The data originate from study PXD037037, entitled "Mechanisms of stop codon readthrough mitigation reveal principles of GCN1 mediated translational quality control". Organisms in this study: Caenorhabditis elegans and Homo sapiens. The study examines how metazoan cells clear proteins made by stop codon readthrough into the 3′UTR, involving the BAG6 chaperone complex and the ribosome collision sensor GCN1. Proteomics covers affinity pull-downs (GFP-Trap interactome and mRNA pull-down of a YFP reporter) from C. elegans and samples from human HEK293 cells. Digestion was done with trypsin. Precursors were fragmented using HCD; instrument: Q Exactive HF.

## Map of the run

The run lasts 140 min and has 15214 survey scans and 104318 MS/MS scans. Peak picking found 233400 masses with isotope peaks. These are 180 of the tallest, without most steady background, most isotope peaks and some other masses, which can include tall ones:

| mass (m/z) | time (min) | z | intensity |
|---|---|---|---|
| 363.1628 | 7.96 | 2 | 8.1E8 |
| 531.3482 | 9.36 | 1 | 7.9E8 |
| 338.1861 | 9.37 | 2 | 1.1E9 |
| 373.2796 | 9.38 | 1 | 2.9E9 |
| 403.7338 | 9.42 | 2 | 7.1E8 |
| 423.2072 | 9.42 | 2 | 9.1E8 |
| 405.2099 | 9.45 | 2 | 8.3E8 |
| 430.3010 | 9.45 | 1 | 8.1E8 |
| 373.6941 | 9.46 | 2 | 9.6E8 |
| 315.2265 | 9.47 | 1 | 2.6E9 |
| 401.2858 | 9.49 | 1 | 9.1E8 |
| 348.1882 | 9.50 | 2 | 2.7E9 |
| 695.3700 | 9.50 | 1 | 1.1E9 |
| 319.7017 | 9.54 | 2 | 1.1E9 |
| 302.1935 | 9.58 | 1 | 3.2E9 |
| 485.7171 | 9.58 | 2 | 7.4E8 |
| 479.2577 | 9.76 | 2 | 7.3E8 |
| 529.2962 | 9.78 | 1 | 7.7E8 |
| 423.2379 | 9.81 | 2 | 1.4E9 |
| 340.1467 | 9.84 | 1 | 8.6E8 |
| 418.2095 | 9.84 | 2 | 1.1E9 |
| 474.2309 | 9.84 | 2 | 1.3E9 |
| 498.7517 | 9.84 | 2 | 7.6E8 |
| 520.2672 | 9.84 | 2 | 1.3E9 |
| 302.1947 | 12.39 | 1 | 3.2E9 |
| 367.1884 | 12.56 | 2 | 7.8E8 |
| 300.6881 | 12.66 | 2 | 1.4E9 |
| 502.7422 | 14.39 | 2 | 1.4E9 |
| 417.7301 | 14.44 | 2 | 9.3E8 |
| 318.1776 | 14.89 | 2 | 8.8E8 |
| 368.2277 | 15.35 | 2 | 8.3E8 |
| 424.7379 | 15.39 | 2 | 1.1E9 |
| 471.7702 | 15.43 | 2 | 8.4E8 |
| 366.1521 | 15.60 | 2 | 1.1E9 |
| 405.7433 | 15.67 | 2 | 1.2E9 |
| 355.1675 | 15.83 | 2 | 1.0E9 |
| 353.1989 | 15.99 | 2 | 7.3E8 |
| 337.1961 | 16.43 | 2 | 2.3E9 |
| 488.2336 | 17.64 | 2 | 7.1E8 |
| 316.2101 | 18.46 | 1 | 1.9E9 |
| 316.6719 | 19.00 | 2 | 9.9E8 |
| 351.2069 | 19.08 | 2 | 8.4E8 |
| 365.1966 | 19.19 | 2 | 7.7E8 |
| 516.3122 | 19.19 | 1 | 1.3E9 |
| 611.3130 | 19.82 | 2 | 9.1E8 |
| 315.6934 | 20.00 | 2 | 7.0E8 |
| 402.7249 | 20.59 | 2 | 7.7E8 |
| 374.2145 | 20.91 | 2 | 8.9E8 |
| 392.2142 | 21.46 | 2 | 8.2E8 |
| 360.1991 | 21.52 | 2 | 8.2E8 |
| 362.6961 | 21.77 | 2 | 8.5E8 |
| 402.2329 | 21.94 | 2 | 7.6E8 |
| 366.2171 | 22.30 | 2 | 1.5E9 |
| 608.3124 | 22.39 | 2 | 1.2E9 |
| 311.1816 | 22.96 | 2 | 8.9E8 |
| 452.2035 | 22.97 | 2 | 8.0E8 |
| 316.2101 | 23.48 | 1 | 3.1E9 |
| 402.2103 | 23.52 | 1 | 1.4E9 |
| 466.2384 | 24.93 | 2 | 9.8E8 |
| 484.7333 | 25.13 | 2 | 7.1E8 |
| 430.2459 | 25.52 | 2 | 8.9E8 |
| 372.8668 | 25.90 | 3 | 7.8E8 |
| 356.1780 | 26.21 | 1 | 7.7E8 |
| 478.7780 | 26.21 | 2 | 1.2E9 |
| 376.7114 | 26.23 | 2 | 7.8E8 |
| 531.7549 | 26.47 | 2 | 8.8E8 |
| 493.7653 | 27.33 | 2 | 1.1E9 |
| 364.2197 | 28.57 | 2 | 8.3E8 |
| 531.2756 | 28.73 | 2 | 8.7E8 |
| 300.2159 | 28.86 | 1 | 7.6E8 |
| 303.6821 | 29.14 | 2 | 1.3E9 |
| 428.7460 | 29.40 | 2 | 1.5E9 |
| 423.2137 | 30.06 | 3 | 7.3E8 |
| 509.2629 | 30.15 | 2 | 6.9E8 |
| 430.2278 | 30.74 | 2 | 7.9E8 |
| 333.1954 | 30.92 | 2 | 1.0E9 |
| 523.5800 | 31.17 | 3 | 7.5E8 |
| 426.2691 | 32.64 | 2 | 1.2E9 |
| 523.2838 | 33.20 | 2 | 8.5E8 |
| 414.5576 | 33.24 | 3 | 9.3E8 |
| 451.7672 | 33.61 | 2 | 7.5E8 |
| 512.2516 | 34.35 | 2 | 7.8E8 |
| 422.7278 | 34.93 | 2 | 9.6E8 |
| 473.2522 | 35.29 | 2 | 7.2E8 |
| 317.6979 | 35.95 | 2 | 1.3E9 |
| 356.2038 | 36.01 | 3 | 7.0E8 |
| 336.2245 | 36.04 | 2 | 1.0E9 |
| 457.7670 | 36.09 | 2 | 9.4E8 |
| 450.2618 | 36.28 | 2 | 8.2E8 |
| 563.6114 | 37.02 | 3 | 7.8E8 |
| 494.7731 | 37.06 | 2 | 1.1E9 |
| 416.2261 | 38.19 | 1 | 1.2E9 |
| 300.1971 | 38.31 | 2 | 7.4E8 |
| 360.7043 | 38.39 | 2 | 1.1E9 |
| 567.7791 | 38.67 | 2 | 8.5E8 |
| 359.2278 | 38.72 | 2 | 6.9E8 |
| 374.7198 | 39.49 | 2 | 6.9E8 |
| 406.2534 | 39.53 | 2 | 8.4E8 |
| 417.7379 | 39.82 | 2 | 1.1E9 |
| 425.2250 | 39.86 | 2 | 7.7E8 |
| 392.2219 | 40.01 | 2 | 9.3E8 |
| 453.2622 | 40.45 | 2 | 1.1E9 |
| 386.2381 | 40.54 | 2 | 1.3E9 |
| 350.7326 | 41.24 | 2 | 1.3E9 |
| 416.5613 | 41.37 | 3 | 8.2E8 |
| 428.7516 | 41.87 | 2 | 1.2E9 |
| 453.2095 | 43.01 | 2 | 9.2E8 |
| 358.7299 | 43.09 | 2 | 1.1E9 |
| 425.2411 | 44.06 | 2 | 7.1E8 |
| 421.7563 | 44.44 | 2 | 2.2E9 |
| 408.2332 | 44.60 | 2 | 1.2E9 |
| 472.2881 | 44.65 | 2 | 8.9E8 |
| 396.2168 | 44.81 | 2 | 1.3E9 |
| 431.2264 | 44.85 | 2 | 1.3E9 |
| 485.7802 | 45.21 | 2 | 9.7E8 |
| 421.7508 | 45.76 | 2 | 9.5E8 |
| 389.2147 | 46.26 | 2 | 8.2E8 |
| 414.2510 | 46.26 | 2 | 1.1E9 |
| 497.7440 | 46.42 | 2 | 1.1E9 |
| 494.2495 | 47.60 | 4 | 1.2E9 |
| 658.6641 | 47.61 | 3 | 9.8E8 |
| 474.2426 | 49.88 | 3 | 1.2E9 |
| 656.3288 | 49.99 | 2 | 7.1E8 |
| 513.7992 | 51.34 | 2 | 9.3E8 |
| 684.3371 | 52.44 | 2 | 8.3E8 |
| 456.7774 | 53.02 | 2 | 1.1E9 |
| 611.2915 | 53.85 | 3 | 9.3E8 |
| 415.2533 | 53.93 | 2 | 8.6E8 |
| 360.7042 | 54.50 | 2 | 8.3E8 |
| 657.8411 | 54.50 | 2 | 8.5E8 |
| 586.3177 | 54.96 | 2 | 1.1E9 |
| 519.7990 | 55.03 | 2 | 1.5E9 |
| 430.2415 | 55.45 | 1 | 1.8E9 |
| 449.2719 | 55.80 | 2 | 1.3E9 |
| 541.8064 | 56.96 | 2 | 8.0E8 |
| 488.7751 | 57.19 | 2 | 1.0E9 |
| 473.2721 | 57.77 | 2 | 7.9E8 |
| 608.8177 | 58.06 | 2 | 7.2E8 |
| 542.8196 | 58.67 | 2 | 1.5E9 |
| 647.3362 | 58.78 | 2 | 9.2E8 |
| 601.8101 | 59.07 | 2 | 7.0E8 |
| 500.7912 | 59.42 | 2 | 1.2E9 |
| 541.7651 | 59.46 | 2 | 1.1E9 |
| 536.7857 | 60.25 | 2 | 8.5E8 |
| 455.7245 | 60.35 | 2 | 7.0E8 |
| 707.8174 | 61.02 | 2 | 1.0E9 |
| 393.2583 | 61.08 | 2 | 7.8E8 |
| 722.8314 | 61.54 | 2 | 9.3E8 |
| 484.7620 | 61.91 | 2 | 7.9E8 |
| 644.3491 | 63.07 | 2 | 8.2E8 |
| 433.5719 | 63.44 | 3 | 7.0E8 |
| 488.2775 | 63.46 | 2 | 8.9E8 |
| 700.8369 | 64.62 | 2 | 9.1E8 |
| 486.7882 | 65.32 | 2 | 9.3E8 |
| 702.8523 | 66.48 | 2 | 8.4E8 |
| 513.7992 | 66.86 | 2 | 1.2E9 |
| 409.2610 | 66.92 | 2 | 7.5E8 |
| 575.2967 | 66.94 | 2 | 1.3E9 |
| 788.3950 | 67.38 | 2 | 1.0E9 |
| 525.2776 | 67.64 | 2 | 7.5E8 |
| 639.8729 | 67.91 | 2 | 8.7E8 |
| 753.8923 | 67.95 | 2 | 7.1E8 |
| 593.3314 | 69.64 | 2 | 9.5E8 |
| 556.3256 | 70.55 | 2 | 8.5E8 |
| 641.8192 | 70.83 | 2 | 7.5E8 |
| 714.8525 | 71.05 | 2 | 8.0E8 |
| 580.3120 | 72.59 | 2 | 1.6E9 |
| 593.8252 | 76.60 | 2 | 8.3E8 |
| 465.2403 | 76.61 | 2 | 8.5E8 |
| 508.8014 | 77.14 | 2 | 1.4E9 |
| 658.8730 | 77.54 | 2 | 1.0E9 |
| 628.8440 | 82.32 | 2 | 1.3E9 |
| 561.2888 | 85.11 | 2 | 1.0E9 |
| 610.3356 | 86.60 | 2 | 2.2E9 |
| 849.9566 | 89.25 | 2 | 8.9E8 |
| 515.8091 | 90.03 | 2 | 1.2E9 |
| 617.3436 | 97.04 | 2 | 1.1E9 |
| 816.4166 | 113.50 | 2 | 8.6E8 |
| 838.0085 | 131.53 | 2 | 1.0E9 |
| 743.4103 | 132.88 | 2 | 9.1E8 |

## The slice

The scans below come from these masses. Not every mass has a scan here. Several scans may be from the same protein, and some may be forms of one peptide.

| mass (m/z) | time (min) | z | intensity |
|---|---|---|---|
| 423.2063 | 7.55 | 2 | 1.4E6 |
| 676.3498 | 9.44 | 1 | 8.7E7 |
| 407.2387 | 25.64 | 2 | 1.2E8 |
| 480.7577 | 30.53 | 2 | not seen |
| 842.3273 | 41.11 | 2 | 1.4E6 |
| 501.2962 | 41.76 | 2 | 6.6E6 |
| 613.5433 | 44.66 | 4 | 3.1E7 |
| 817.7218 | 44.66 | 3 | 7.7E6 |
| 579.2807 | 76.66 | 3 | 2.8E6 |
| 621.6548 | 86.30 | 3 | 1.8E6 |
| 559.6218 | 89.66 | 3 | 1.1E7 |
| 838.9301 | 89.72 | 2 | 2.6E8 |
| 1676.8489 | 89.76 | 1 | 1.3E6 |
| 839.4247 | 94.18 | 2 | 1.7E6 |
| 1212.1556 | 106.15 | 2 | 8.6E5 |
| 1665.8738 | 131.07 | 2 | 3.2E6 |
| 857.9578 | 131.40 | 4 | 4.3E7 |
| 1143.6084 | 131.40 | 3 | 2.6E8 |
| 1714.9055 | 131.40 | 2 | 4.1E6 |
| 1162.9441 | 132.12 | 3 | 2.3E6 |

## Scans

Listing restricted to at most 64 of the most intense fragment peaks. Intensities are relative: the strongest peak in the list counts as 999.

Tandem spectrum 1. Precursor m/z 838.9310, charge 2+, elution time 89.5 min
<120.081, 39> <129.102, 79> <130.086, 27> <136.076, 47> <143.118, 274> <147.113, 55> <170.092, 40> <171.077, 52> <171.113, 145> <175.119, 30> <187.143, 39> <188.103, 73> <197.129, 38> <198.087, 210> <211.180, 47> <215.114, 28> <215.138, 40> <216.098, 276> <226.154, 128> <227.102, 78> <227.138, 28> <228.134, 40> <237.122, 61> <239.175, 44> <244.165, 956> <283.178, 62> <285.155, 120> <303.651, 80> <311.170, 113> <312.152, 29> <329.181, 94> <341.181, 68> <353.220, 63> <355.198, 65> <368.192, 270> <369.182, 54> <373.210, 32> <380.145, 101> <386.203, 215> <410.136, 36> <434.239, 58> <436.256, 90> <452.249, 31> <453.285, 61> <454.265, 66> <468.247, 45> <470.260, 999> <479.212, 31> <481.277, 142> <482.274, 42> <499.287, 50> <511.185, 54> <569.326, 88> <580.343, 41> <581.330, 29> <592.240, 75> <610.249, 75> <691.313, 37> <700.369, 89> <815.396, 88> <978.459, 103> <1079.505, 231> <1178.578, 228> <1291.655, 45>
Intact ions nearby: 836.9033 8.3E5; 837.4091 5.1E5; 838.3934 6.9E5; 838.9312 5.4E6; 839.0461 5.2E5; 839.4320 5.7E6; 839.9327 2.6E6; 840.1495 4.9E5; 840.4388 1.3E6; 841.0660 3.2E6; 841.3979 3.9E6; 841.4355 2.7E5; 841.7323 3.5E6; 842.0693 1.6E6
Fragment ions: 129.102 y1-H2O, 130.086 y1-NH3, 136.076 imm(Y), 143.118 a2, 147.113 y1, 171.113 b2, 187.143 internal-TL-CO, 188.103 internal-NT-CO, 197.129 internal-VP, 198.087 internal-NT-H2O, 215.138 internal-TL, 216.098 internal-NT, 226.154 y2-H2O, 227.102 internal-PE, 227.138 y2-NH3, 228.134 internal-IN, 244.165 y2, 285.155 b3, 311.170 internal-INT-H2O, 329.181 internal-INT, 355.198 y3-H2O, 368.192 b4-H2O, 373.210 y3, 380.145 internal-TYD, 386.203 b4, 410.136 internal-YDM, 452.249 y4-H2O, 470.260 y4, 479.212 internal-VTYD, 481.277 b5-H2O, 499.287 b5, 511.185 internal-TYDM, 569.326 y5, 580.343 b6-H2O, 581.330 b6-NH3, 700.369 y6, 815.396 y7, 978.459 y8, 1079.505 y9, 1178.578 y10, 1291.655 y11
Best candidate: GINTLVTYDMVPEPK - near certain

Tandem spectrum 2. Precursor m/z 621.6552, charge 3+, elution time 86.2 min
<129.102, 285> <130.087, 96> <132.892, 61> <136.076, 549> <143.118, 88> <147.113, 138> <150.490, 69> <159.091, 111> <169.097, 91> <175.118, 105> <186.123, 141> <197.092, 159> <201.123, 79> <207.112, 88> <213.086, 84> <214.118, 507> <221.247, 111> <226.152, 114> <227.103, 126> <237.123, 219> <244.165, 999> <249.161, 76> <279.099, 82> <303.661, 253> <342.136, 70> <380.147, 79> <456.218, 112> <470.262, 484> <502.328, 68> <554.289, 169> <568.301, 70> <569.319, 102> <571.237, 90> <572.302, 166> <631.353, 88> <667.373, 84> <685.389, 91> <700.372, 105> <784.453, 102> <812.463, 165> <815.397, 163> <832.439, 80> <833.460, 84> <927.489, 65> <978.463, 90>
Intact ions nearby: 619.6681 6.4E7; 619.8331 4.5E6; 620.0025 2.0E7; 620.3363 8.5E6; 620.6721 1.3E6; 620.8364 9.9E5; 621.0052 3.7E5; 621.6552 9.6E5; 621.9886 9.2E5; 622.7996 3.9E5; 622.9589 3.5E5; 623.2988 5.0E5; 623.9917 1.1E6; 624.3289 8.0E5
Fragment ions: 129.102 y1-H2O, 130.087 y1-NH3, 136.076 imm(Y), 147.113 y1, 201.123 internal-VT, 227.103 b2-NH3, 244.165 y2, 279.099 internal-YD, 380.147 internal-TYD, 470.262 y4, 554.289 b5-H2O, 572.302 b5, 667.373 b6-H2O, 685.389 b6, 700.372 y6, 784.453 b7, 815.397 y7, 978.463 y8
Best candidate: K[Carboxymethyl]GINTLVTYDMVPEPK - toss-up

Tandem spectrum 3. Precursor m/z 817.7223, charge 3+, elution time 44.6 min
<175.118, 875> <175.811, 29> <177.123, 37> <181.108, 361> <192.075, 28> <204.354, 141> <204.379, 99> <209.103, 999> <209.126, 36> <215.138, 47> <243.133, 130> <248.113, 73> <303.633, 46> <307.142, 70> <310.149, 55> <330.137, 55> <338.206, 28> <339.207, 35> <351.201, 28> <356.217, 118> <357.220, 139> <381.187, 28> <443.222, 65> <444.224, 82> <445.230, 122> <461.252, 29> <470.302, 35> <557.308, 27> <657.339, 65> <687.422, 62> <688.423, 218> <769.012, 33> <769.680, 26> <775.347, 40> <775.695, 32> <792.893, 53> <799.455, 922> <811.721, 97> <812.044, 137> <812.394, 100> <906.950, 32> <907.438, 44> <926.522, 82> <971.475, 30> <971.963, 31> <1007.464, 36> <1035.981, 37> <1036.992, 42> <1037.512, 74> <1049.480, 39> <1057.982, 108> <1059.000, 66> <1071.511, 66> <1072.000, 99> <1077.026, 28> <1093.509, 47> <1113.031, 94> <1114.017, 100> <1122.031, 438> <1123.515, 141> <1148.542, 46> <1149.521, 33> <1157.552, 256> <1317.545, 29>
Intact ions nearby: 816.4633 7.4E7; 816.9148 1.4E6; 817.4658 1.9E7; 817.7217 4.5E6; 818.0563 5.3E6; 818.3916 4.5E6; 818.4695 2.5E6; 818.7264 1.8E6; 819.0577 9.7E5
Fragment ions: 181.108 a2, 209.103 b2, 307.142 y2, 310.149 b3, 351.201 internal-PGPV, 381.187 b4, 657.339 y6, 792.893 y13 2+, 811.721 precursor-H2O 3+, 812.044 precursor-NH3 3+, 906.950 y15 2+, 926.522 y8, 971.475 y16 2+, 1035.981 y17 2+, 1071.511 y18 2+, 1113.031 y19-H2O 2+, 1122.031 y19 2+, 1148.542 y20-H2O 2+, 1157.552 y20 2+
Best candidate: HATAEEVEEEERDRIPGPVC[Carbamidomethyl]K - near certain

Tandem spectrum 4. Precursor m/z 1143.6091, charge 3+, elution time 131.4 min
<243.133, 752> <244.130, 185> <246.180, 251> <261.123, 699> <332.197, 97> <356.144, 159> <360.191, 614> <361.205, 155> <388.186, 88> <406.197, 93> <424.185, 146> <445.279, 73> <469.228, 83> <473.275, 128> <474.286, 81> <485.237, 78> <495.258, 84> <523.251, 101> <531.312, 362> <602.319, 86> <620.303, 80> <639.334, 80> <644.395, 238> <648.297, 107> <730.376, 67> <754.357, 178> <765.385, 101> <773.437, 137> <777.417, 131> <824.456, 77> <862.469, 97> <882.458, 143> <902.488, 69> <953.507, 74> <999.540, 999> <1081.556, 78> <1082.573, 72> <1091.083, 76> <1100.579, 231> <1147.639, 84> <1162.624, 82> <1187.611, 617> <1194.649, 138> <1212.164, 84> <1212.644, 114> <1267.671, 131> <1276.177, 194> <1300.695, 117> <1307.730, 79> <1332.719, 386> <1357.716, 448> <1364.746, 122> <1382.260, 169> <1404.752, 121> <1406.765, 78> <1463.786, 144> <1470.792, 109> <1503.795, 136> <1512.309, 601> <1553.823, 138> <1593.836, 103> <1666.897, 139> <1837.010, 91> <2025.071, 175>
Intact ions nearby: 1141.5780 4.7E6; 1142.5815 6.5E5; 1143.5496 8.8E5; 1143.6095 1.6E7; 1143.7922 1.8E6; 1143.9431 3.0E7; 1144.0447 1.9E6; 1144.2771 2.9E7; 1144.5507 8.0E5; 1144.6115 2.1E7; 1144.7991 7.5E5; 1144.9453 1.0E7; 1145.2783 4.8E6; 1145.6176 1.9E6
Fragment ions: 243.133 b2, 244.130 internal-DK, 246.180 y2, 261.123 internal-YP, 356.144 internal-PEE, 360.191 internal-PYV, 361.205 y3, 388.186 b3-H2O, 406.197 b3, 424.185 internal-YPY, 469.228 internal-PEEL, 473.275 internal-PYVI, 474.286 y4, 485.237 b4-H2O, 523.251 internal-YPYV, 531.312 y5, 639.334 internal-PEELGL, 644.395 y6, 648.297 b5-H2O, 730.376 internal-PYVIQE, 765.385 b6, 773.437 y7, 902.488 y8, 999.540 y9, 1082.573 y10-H2O, 1091.083 y20 2+, 1100.579 y10, 1147.639 y21 2+, 1187.611 y11, 1212.164 y22 2+, 1267.671 y23-NH3 2+, 1276.177 y23 2+, 1300.695 y12, 1332.719 y24 2+, 1357.716 y13, 1382.260 y25 2+, 1404.752 b11, 1463.786 y26 2+, 1470.792 y14, 1503.795 y27-NH3 2+, 1512.309 y27 2+, 1593.836 y28 2+, 2025.071 y19
Best candidate: EIYPYVIQELRPTLNELGISTPEELGLDKV - near certain

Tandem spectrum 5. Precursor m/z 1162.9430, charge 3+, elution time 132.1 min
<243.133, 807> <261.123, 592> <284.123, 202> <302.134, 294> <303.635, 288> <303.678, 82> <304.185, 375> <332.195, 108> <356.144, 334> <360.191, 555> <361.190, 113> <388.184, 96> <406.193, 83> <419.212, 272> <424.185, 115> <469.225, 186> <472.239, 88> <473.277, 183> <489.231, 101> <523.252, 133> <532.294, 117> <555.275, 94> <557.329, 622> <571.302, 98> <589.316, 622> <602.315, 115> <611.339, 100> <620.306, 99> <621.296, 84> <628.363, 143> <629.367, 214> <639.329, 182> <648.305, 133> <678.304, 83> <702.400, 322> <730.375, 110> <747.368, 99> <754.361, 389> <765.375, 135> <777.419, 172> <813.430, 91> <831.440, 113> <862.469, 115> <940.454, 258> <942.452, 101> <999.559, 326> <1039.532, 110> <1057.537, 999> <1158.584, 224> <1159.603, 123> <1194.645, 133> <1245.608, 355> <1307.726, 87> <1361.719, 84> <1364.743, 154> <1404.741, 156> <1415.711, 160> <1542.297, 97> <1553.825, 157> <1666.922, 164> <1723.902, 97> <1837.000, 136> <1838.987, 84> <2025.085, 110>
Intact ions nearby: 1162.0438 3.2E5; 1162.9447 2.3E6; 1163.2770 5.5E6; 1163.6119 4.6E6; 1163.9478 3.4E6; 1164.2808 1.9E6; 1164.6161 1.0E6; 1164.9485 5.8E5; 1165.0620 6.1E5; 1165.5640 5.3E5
Fragment ions: 243.133 b2, 261.123 internal-YP, 302.134 internal-DK[Carboxymethyl], 304.185 y2, 356.144 internal-PEE, 360.191 internal-PYV, 388.184 b3-H2O, 406.193 b3, 419.212 y3, 424.185 internal-YPY, 469.225 internal-PEEL, 472.239 internal-GLDK[Carboxymethyl], 523.252 internal-YPYV, 532.294 y4, 555.275 internal-PTLNE, 571.302 y5-H2O, 589.316 y5, 639.329 internal-PEELGL, 648.305 b5-H2O, 702.400 y6, 730.375 internal-PYVIQE, 747.368 b6-H2O, 765.375 b6, 813.430 y7-H2O, 831.440 y7, 1039.532 y9-H2O, 1057.537 y9, 1158.584 y10, 1245.608 y11, 1361.719 y24 2+, 1404.741 b11, 1415.711 y13
Best candidate: EIYPYVIQELRPTLNELGISTPEELGLDK[Carboxymethyl]V - toss-up

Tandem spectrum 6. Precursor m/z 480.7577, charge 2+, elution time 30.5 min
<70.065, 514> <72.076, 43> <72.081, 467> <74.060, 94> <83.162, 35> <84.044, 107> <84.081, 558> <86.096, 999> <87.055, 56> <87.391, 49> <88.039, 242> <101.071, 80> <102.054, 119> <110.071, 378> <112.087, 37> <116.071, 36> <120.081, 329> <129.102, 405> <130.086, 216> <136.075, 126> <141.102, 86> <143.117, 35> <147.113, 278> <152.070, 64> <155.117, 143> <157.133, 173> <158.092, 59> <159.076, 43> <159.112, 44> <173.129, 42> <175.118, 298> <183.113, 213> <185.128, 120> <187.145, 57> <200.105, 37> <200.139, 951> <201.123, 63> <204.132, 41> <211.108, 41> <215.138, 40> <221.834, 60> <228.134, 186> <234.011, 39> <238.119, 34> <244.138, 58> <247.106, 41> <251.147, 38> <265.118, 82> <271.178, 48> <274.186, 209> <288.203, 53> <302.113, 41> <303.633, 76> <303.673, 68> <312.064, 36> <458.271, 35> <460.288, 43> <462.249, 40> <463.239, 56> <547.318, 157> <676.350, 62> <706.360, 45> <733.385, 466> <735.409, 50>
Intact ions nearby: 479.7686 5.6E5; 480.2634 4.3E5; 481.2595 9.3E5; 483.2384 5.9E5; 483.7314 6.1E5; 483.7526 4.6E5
Fragment ions: 74.060 imm(T), 84.044 imm(E-H2O), 86.096 imm(L/I), 87.055 a1, 102.054 imm(E), 112.087 imm(R-NH3), 158.092 y1-NH3, 175.118 y1, 200.139 a2, 211.108 b2-NH3, 228.134 b2, 271.178 y2-NH3, 288.203 y2, 460.288 y4, 547.318 y5, 676.350 y6, 733.385 y7
Best candidate: NLGESATLR - near certain

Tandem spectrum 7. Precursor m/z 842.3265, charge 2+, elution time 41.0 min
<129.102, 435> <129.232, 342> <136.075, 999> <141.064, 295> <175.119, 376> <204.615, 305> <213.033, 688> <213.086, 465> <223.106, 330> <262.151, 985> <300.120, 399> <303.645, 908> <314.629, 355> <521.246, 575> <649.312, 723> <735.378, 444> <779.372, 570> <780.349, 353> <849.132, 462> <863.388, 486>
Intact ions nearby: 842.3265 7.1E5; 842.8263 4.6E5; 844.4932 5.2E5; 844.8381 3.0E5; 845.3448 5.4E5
Fragment ions: 136.075 imm(Y), 175.119 y1, 213.086 b2-H2O, 262.151 y2, 300.120 b3-H2O, 521.246 y4, 649.312 y5, 780.349 y6, 863.388 y7-CH4SO
Best candidate: ETSYEM[Oxidation]M[Oxidation]MQC[Carbamidomethyl]VSR - very likely

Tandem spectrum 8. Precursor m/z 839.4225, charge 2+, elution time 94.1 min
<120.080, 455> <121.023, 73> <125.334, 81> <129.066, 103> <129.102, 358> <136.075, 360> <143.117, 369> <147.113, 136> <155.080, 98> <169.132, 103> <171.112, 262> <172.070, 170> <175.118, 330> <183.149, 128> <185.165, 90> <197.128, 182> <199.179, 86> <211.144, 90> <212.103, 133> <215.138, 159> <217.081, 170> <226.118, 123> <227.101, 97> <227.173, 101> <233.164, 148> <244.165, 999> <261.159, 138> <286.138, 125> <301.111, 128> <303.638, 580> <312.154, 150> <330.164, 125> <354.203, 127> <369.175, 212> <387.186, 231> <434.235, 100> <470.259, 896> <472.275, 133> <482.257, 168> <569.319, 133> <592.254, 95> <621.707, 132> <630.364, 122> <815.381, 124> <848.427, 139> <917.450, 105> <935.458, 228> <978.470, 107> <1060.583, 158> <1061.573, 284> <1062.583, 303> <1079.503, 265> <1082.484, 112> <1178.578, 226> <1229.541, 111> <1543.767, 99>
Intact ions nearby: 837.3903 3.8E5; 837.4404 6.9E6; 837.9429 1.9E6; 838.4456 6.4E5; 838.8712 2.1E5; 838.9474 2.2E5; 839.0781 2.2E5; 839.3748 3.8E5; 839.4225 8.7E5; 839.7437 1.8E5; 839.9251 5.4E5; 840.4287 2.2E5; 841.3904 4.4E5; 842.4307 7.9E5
Relative to scan 1, this peptide measures about 0.98 Da heavier. The peaks in common include scan 1's b2, y1, y2, y4, y5, y7, y9 and y10. Shifted by that mass: scan 1's b3 to 286.138, b4 to 387.186.
Fragment ions: 129.102 y1-H2O, 136.075 imm(Y), 143.117 a2, 147.113 y1, 169.132 internal-VP-CO, 171.112 b2, 197.128 internal-VP, 215.138 internal-TL, 217.081 internal-N[Deamidated]T, 227.101 internal-PE, 244.165 y2, 286.138 b3, 312.154 internal-IN[Deamidated]T-H2O, 330.164 internal-IN[Deamidated]T, 369.175 b4-H2O, 387.186 b4, 470.259 y4, 482.257 b5-H2O, 569.319 y5, 815.381 y7, 978.470 b9, 1079.503 y9, 1178.578 y10
Best candidate: GIN[Deamidated]TLVTYDMVPEPK - near certain

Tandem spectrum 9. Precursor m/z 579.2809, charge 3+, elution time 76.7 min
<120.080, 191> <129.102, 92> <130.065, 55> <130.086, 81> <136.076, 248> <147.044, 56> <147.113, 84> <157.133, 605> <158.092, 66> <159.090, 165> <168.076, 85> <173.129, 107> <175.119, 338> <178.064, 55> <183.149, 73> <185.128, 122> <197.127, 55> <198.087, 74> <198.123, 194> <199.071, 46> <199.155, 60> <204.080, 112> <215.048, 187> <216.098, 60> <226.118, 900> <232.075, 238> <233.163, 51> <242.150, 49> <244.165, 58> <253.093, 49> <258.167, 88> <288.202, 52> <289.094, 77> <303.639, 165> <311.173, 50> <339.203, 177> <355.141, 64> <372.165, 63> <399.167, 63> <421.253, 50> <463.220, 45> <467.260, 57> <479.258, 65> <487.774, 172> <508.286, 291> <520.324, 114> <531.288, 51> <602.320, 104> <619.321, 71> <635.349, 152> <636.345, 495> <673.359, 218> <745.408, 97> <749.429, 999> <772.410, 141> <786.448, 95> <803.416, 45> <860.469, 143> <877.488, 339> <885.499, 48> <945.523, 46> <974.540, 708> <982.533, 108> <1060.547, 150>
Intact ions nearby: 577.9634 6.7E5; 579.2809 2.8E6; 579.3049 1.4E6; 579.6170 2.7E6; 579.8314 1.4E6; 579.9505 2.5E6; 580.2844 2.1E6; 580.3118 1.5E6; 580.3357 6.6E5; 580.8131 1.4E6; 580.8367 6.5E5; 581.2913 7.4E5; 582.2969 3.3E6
Fragment ions: none made
Best candidate: unknown

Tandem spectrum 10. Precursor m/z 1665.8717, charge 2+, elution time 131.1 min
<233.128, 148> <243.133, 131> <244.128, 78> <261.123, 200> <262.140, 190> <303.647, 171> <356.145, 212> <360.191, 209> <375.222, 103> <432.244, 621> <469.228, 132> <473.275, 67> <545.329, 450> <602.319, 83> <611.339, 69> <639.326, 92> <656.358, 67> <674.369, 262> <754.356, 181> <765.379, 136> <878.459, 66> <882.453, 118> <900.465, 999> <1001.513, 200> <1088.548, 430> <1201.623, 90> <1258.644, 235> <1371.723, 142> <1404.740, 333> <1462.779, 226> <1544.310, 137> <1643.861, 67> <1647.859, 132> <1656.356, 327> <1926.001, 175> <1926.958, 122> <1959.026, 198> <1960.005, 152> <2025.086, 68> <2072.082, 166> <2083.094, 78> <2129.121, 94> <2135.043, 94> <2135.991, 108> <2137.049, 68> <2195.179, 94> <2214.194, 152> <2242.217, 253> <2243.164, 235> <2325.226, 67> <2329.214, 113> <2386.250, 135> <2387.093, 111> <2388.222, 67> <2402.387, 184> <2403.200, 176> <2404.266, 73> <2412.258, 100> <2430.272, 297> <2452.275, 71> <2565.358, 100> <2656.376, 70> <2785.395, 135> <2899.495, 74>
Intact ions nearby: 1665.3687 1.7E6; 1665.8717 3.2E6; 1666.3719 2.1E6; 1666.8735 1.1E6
Fragment ions: 233.128 internal-YP-CO, 243.133 b2, 244.128 y2-H2O, 261.123 internal-YP, 262.140 y2, 356.145 internal-PEE, 360.191 internal-PYV, 375.222 y3, 432.244 y4, 469.228 internal-PEEL, 473.275 internal-PYVI, 545.329 y5, 656.358 y6-H2O, 674.369 y6, 765.379 b6, 878.459 b7, 882.453 y8-H2O, 900.465 y8, 1001.513 y9, 1088.548 y10, 1201.623 y11, 1258.644 y12, 1371.723 y13, 1404.740 b11, 1462.779 y26 2+, 1544.310 y27 2+, 1656.356 precursor-H2O 2+, 1926.001 y18, 1959.026 b16, 2072.082 b17, 2129.121 b18, 2195.179 y20, 2214.194 a19, 2242.217 b19, 2329.214 b20, 2412.258 b21-H2O, 2430.272 b21, 2452.275 y22, 2565.358 y23, 2656.376 b23, 2785.395 b24
Best candidate: EIYPYVIQELRPTLNELGISTPEELGLDK with an M+1 precursor - near certain

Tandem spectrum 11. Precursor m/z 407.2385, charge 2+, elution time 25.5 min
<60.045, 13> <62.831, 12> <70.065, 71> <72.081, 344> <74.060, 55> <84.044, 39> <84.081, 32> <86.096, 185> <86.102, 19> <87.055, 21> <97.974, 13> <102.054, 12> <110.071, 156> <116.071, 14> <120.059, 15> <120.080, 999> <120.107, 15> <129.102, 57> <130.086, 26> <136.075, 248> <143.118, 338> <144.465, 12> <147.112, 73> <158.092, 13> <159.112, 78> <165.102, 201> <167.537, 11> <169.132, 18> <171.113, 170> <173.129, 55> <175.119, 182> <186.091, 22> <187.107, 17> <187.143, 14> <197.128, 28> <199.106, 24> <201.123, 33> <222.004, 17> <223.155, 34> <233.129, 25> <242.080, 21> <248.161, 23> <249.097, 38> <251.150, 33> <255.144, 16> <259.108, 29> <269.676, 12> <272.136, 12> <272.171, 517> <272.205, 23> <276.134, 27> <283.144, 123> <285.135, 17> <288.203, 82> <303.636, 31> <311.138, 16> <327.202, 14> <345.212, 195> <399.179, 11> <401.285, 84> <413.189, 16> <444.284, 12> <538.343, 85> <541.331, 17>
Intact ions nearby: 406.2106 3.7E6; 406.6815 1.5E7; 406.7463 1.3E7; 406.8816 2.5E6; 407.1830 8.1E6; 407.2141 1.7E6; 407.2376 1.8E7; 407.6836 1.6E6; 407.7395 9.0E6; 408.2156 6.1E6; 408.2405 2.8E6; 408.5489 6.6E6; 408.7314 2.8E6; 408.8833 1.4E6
Fragment ions: none made
Best candidate: unknown

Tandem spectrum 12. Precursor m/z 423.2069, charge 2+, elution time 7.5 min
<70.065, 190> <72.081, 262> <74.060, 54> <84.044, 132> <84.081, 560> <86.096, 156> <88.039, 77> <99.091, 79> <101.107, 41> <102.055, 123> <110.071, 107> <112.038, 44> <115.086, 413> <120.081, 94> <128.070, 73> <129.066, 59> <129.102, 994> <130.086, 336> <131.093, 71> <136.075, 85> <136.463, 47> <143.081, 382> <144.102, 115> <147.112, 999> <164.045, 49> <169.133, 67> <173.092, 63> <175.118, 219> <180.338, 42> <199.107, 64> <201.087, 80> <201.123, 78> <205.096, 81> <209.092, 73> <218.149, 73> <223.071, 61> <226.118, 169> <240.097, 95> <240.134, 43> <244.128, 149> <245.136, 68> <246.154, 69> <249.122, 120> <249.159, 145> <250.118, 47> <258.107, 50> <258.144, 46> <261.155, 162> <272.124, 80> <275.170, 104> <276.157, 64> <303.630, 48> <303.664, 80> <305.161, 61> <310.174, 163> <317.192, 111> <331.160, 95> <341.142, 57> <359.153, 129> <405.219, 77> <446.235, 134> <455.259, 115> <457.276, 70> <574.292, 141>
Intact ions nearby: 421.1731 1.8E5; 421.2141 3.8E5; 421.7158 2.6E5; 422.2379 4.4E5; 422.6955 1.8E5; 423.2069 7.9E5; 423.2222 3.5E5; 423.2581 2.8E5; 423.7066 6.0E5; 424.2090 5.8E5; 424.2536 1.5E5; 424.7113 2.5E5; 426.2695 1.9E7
Fragment ions: 84.044 imm(E-H2O), 102.055 imm(E), 115.086 a2, 143.081 b2, 175.118 y1, 244.128 a3, 246.154 y2, 272.124 b3, 317.192 y3, 446.235 y4, 574.292 y5
Best candidate: AAEQEAAR - near certain

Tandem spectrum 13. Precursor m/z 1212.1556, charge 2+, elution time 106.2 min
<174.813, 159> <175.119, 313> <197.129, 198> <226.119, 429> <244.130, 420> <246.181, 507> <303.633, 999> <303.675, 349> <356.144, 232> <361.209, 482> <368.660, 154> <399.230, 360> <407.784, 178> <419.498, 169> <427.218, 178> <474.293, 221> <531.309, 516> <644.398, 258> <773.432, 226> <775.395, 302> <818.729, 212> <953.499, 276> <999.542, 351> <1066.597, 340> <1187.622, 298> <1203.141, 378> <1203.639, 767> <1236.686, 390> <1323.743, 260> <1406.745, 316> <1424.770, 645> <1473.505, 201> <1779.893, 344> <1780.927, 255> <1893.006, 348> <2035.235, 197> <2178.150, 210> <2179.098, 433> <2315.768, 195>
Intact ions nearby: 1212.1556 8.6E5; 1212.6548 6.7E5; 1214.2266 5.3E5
Compared with scan 4, this peptide measures about 1005.51 Da lighter. Recurring here: scan 4's y2, y3, y4, y5, y6, y7, y9 and y11.
Fragment ions: 244.130 internal-DK, 246.181 y2, 356.144 internal-PEE, 361.209 y3, 399.230 b3, 474.293 y4, 531.309 y5, 644.398 y6, 773.432 y7, 953.499 b8, 999.542 y9, 1066.597 b9, 1187.622 y11, 1203.141 precursor-H2O 2+, 1203.639 precursor-NH3 2+, 1236.686 b11, 1323.743 b12, 1406.745 b13-H2O, 1424.770 b13, 1779.893 b16, 1893.006 b17, 2178.150 b20
Best candidate: ELRPTLNELGISTPEELGLDKV - near certain

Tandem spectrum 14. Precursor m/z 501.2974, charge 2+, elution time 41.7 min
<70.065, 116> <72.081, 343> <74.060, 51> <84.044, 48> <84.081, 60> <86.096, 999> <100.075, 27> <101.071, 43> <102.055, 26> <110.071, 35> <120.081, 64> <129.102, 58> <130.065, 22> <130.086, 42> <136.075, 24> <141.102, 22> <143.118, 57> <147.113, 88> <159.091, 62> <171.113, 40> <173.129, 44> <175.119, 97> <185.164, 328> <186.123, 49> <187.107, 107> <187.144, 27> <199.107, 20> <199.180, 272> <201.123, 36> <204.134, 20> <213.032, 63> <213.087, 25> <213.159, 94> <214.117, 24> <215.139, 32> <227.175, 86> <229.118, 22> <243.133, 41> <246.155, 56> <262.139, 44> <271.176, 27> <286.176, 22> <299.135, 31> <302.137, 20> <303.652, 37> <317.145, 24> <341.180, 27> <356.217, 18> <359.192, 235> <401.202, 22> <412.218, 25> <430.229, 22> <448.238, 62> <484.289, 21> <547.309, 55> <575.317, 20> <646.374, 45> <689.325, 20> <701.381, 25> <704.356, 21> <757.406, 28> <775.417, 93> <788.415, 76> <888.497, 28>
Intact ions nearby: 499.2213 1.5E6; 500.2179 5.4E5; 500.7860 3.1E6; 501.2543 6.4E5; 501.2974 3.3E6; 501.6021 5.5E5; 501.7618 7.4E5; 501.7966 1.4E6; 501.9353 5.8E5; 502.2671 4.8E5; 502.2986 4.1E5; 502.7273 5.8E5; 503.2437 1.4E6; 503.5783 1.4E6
Fragment ions: 72.081 imm(V), 84.044 imm(E-H2O), 84.081 imm(K-NH3), 86.096 imm(L/I), 102.055 imm(E), 129.102 y1-H2O, 130.086 y1-NH3, 147.113 y1, 199.180 a2, 201.123 internal-EV-CO, 215.139 internal-LE-CO, 227.175 b2, 229.118 internal-EV, 243.133 internal-LE, 262.139 y2, 286.176 internal-VK[Carboxymethyl], 356.217 b3, 401.202 internal-VK[Carboxymethyl]D, 430.229 y3-H2O, 448.238 y3, 547.309 y4, 646.374 y5, 757.406 y6-H2O, 775.417 y6, 888.497 y7
Best candidate: ILEVVK[Carboxymethyl]DK - likely

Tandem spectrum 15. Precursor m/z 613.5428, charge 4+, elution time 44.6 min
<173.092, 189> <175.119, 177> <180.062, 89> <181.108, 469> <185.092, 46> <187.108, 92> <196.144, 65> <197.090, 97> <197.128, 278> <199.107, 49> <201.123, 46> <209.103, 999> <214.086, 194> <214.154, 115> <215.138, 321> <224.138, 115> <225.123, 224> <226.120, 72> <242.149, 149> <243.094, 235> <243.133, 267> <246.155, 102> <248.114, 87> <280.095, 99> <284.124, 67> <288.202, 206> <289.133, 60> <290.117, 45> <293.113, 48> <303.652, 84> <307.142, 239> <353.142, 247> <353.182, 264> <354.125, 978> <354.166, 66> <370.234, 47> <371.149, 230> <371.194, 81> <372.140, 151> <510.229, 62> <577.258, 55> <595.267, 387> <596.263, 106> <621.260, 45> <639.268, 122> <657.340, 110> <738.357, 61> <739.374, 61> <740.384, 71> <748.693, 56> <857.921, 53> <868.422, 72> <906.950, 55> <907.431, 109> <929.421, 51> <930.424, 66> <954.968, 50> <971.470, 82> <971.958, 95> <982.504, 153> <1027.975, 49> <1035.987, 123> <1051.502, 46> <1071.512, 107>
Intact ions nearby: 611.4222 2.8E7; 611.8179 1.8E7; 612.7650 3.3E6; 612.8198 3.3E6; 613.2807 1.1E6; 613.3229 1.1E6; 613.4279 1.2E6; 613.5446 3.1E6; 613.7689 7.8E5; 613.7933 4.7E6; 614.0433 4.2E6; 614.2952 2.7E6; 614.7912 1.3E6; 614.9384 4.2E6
The same neutral mass as scan 3, in a different charge state and at about the same time. Recurring here: scan 3's b2, y2, y6, y15 2+, y16 2+, y17 2+ and y18 2+.
Fragment ions: 181.108 a2, 209.103 b2, 289.133 y2-H2O, 290.117 y2-NH3, 307.142 y2, 510.229 b5, 621.260 b6-H2O, 639.268 b6, 657.340 y6, 906.950 y15 2+, 971.470 y16 2+, 1035.987 y17 2+, 1071.512 y18 2+
Best candidate: HATAEEVEEEERDRIPGPVC[Carbamidomethyl]K - very likely

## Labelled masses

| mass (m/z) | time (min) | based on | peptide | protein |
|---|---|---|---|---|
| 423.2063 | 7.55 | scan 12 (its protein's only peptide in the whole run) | AAEQEAAR | NAT8L (rests on one peptide) |
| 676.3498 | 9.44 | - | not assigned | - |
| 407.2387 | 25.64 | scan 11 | not assigned | - |
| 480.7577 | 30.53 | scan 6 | NLGESATLR | ZNHIT3 |
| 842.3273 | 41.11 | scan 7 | ETSYEM[Oxidation]M[Oxidation]MQC[Carbamidomethyl]VSR | MTCH1 |
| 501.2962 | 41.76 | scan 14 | ILEVVK[Carboxymethyl]DK (uncertain) | COX5A, if the peptide is right |
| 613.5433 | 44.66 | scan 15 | HATAEEVEEEERDRIPGPVC[Carbamidomethyl]K | BRIX1 |
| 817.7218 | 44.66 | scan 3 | HATAEEVEEEERDRIPGPVC[Carbamidomethyl]K | BRIX1 |
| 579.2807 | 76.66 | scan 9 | not assigned | - |
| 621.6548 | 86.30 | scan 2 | K[Carboxymethyl]GINTLVTYDMVPEPK (only a guess) | COX5A, if the peptide is right |
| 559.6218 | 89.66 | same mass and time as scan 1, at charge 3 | GINTLVTYDMVPEPK | COX5A |
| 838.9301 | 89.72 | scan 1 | GINTLVTYDMVPEPK | COX5A |
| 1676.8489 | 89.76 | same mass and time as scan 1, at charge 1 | GINTLVTYDMVPEPK | COX5A |
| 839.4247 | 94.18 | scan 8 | GIN[Deamidated]TLVTYDMVPEPK | COX5A |
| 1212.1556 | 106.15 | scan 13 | ELRPTLNELGISTPEELGLDKV | COX5A |
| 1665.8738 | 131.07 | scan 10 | EIYPYVIQELRPTLNELGISTPEELGLDK with an M+1 precursor | COX5A |
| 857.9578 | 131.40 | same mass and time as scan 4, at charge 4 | EIYPYVIQELRPTLNELGISTPEELGLDKV | COX5A |
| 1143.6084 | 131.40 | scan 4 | EIYPYVIQELRPTLNELGISTPEELGLDKV | COX5A |
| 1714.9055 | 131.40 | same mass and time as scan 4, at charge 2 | EIYPYVIQELRPTLNELGISTPEELGLDKV | COX5A |
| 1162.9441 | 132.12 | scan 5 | EIYPYVIQELRPTLNELGISTPEELGLDK[Carboxymethyl]V (only a guess) | COX5A, if the peptide is right |

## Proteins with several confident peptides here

- Scans 1, 4, 8, 10 and 13: 4 peptides of Cytochrome c oxidase subunit 5A, mitochondrial (COX5A, P20674, Homo sapiens). These scans cover residues 73-87 and 121-150 of its 150 residues. Scans 2, 5 and 14 may belong here too.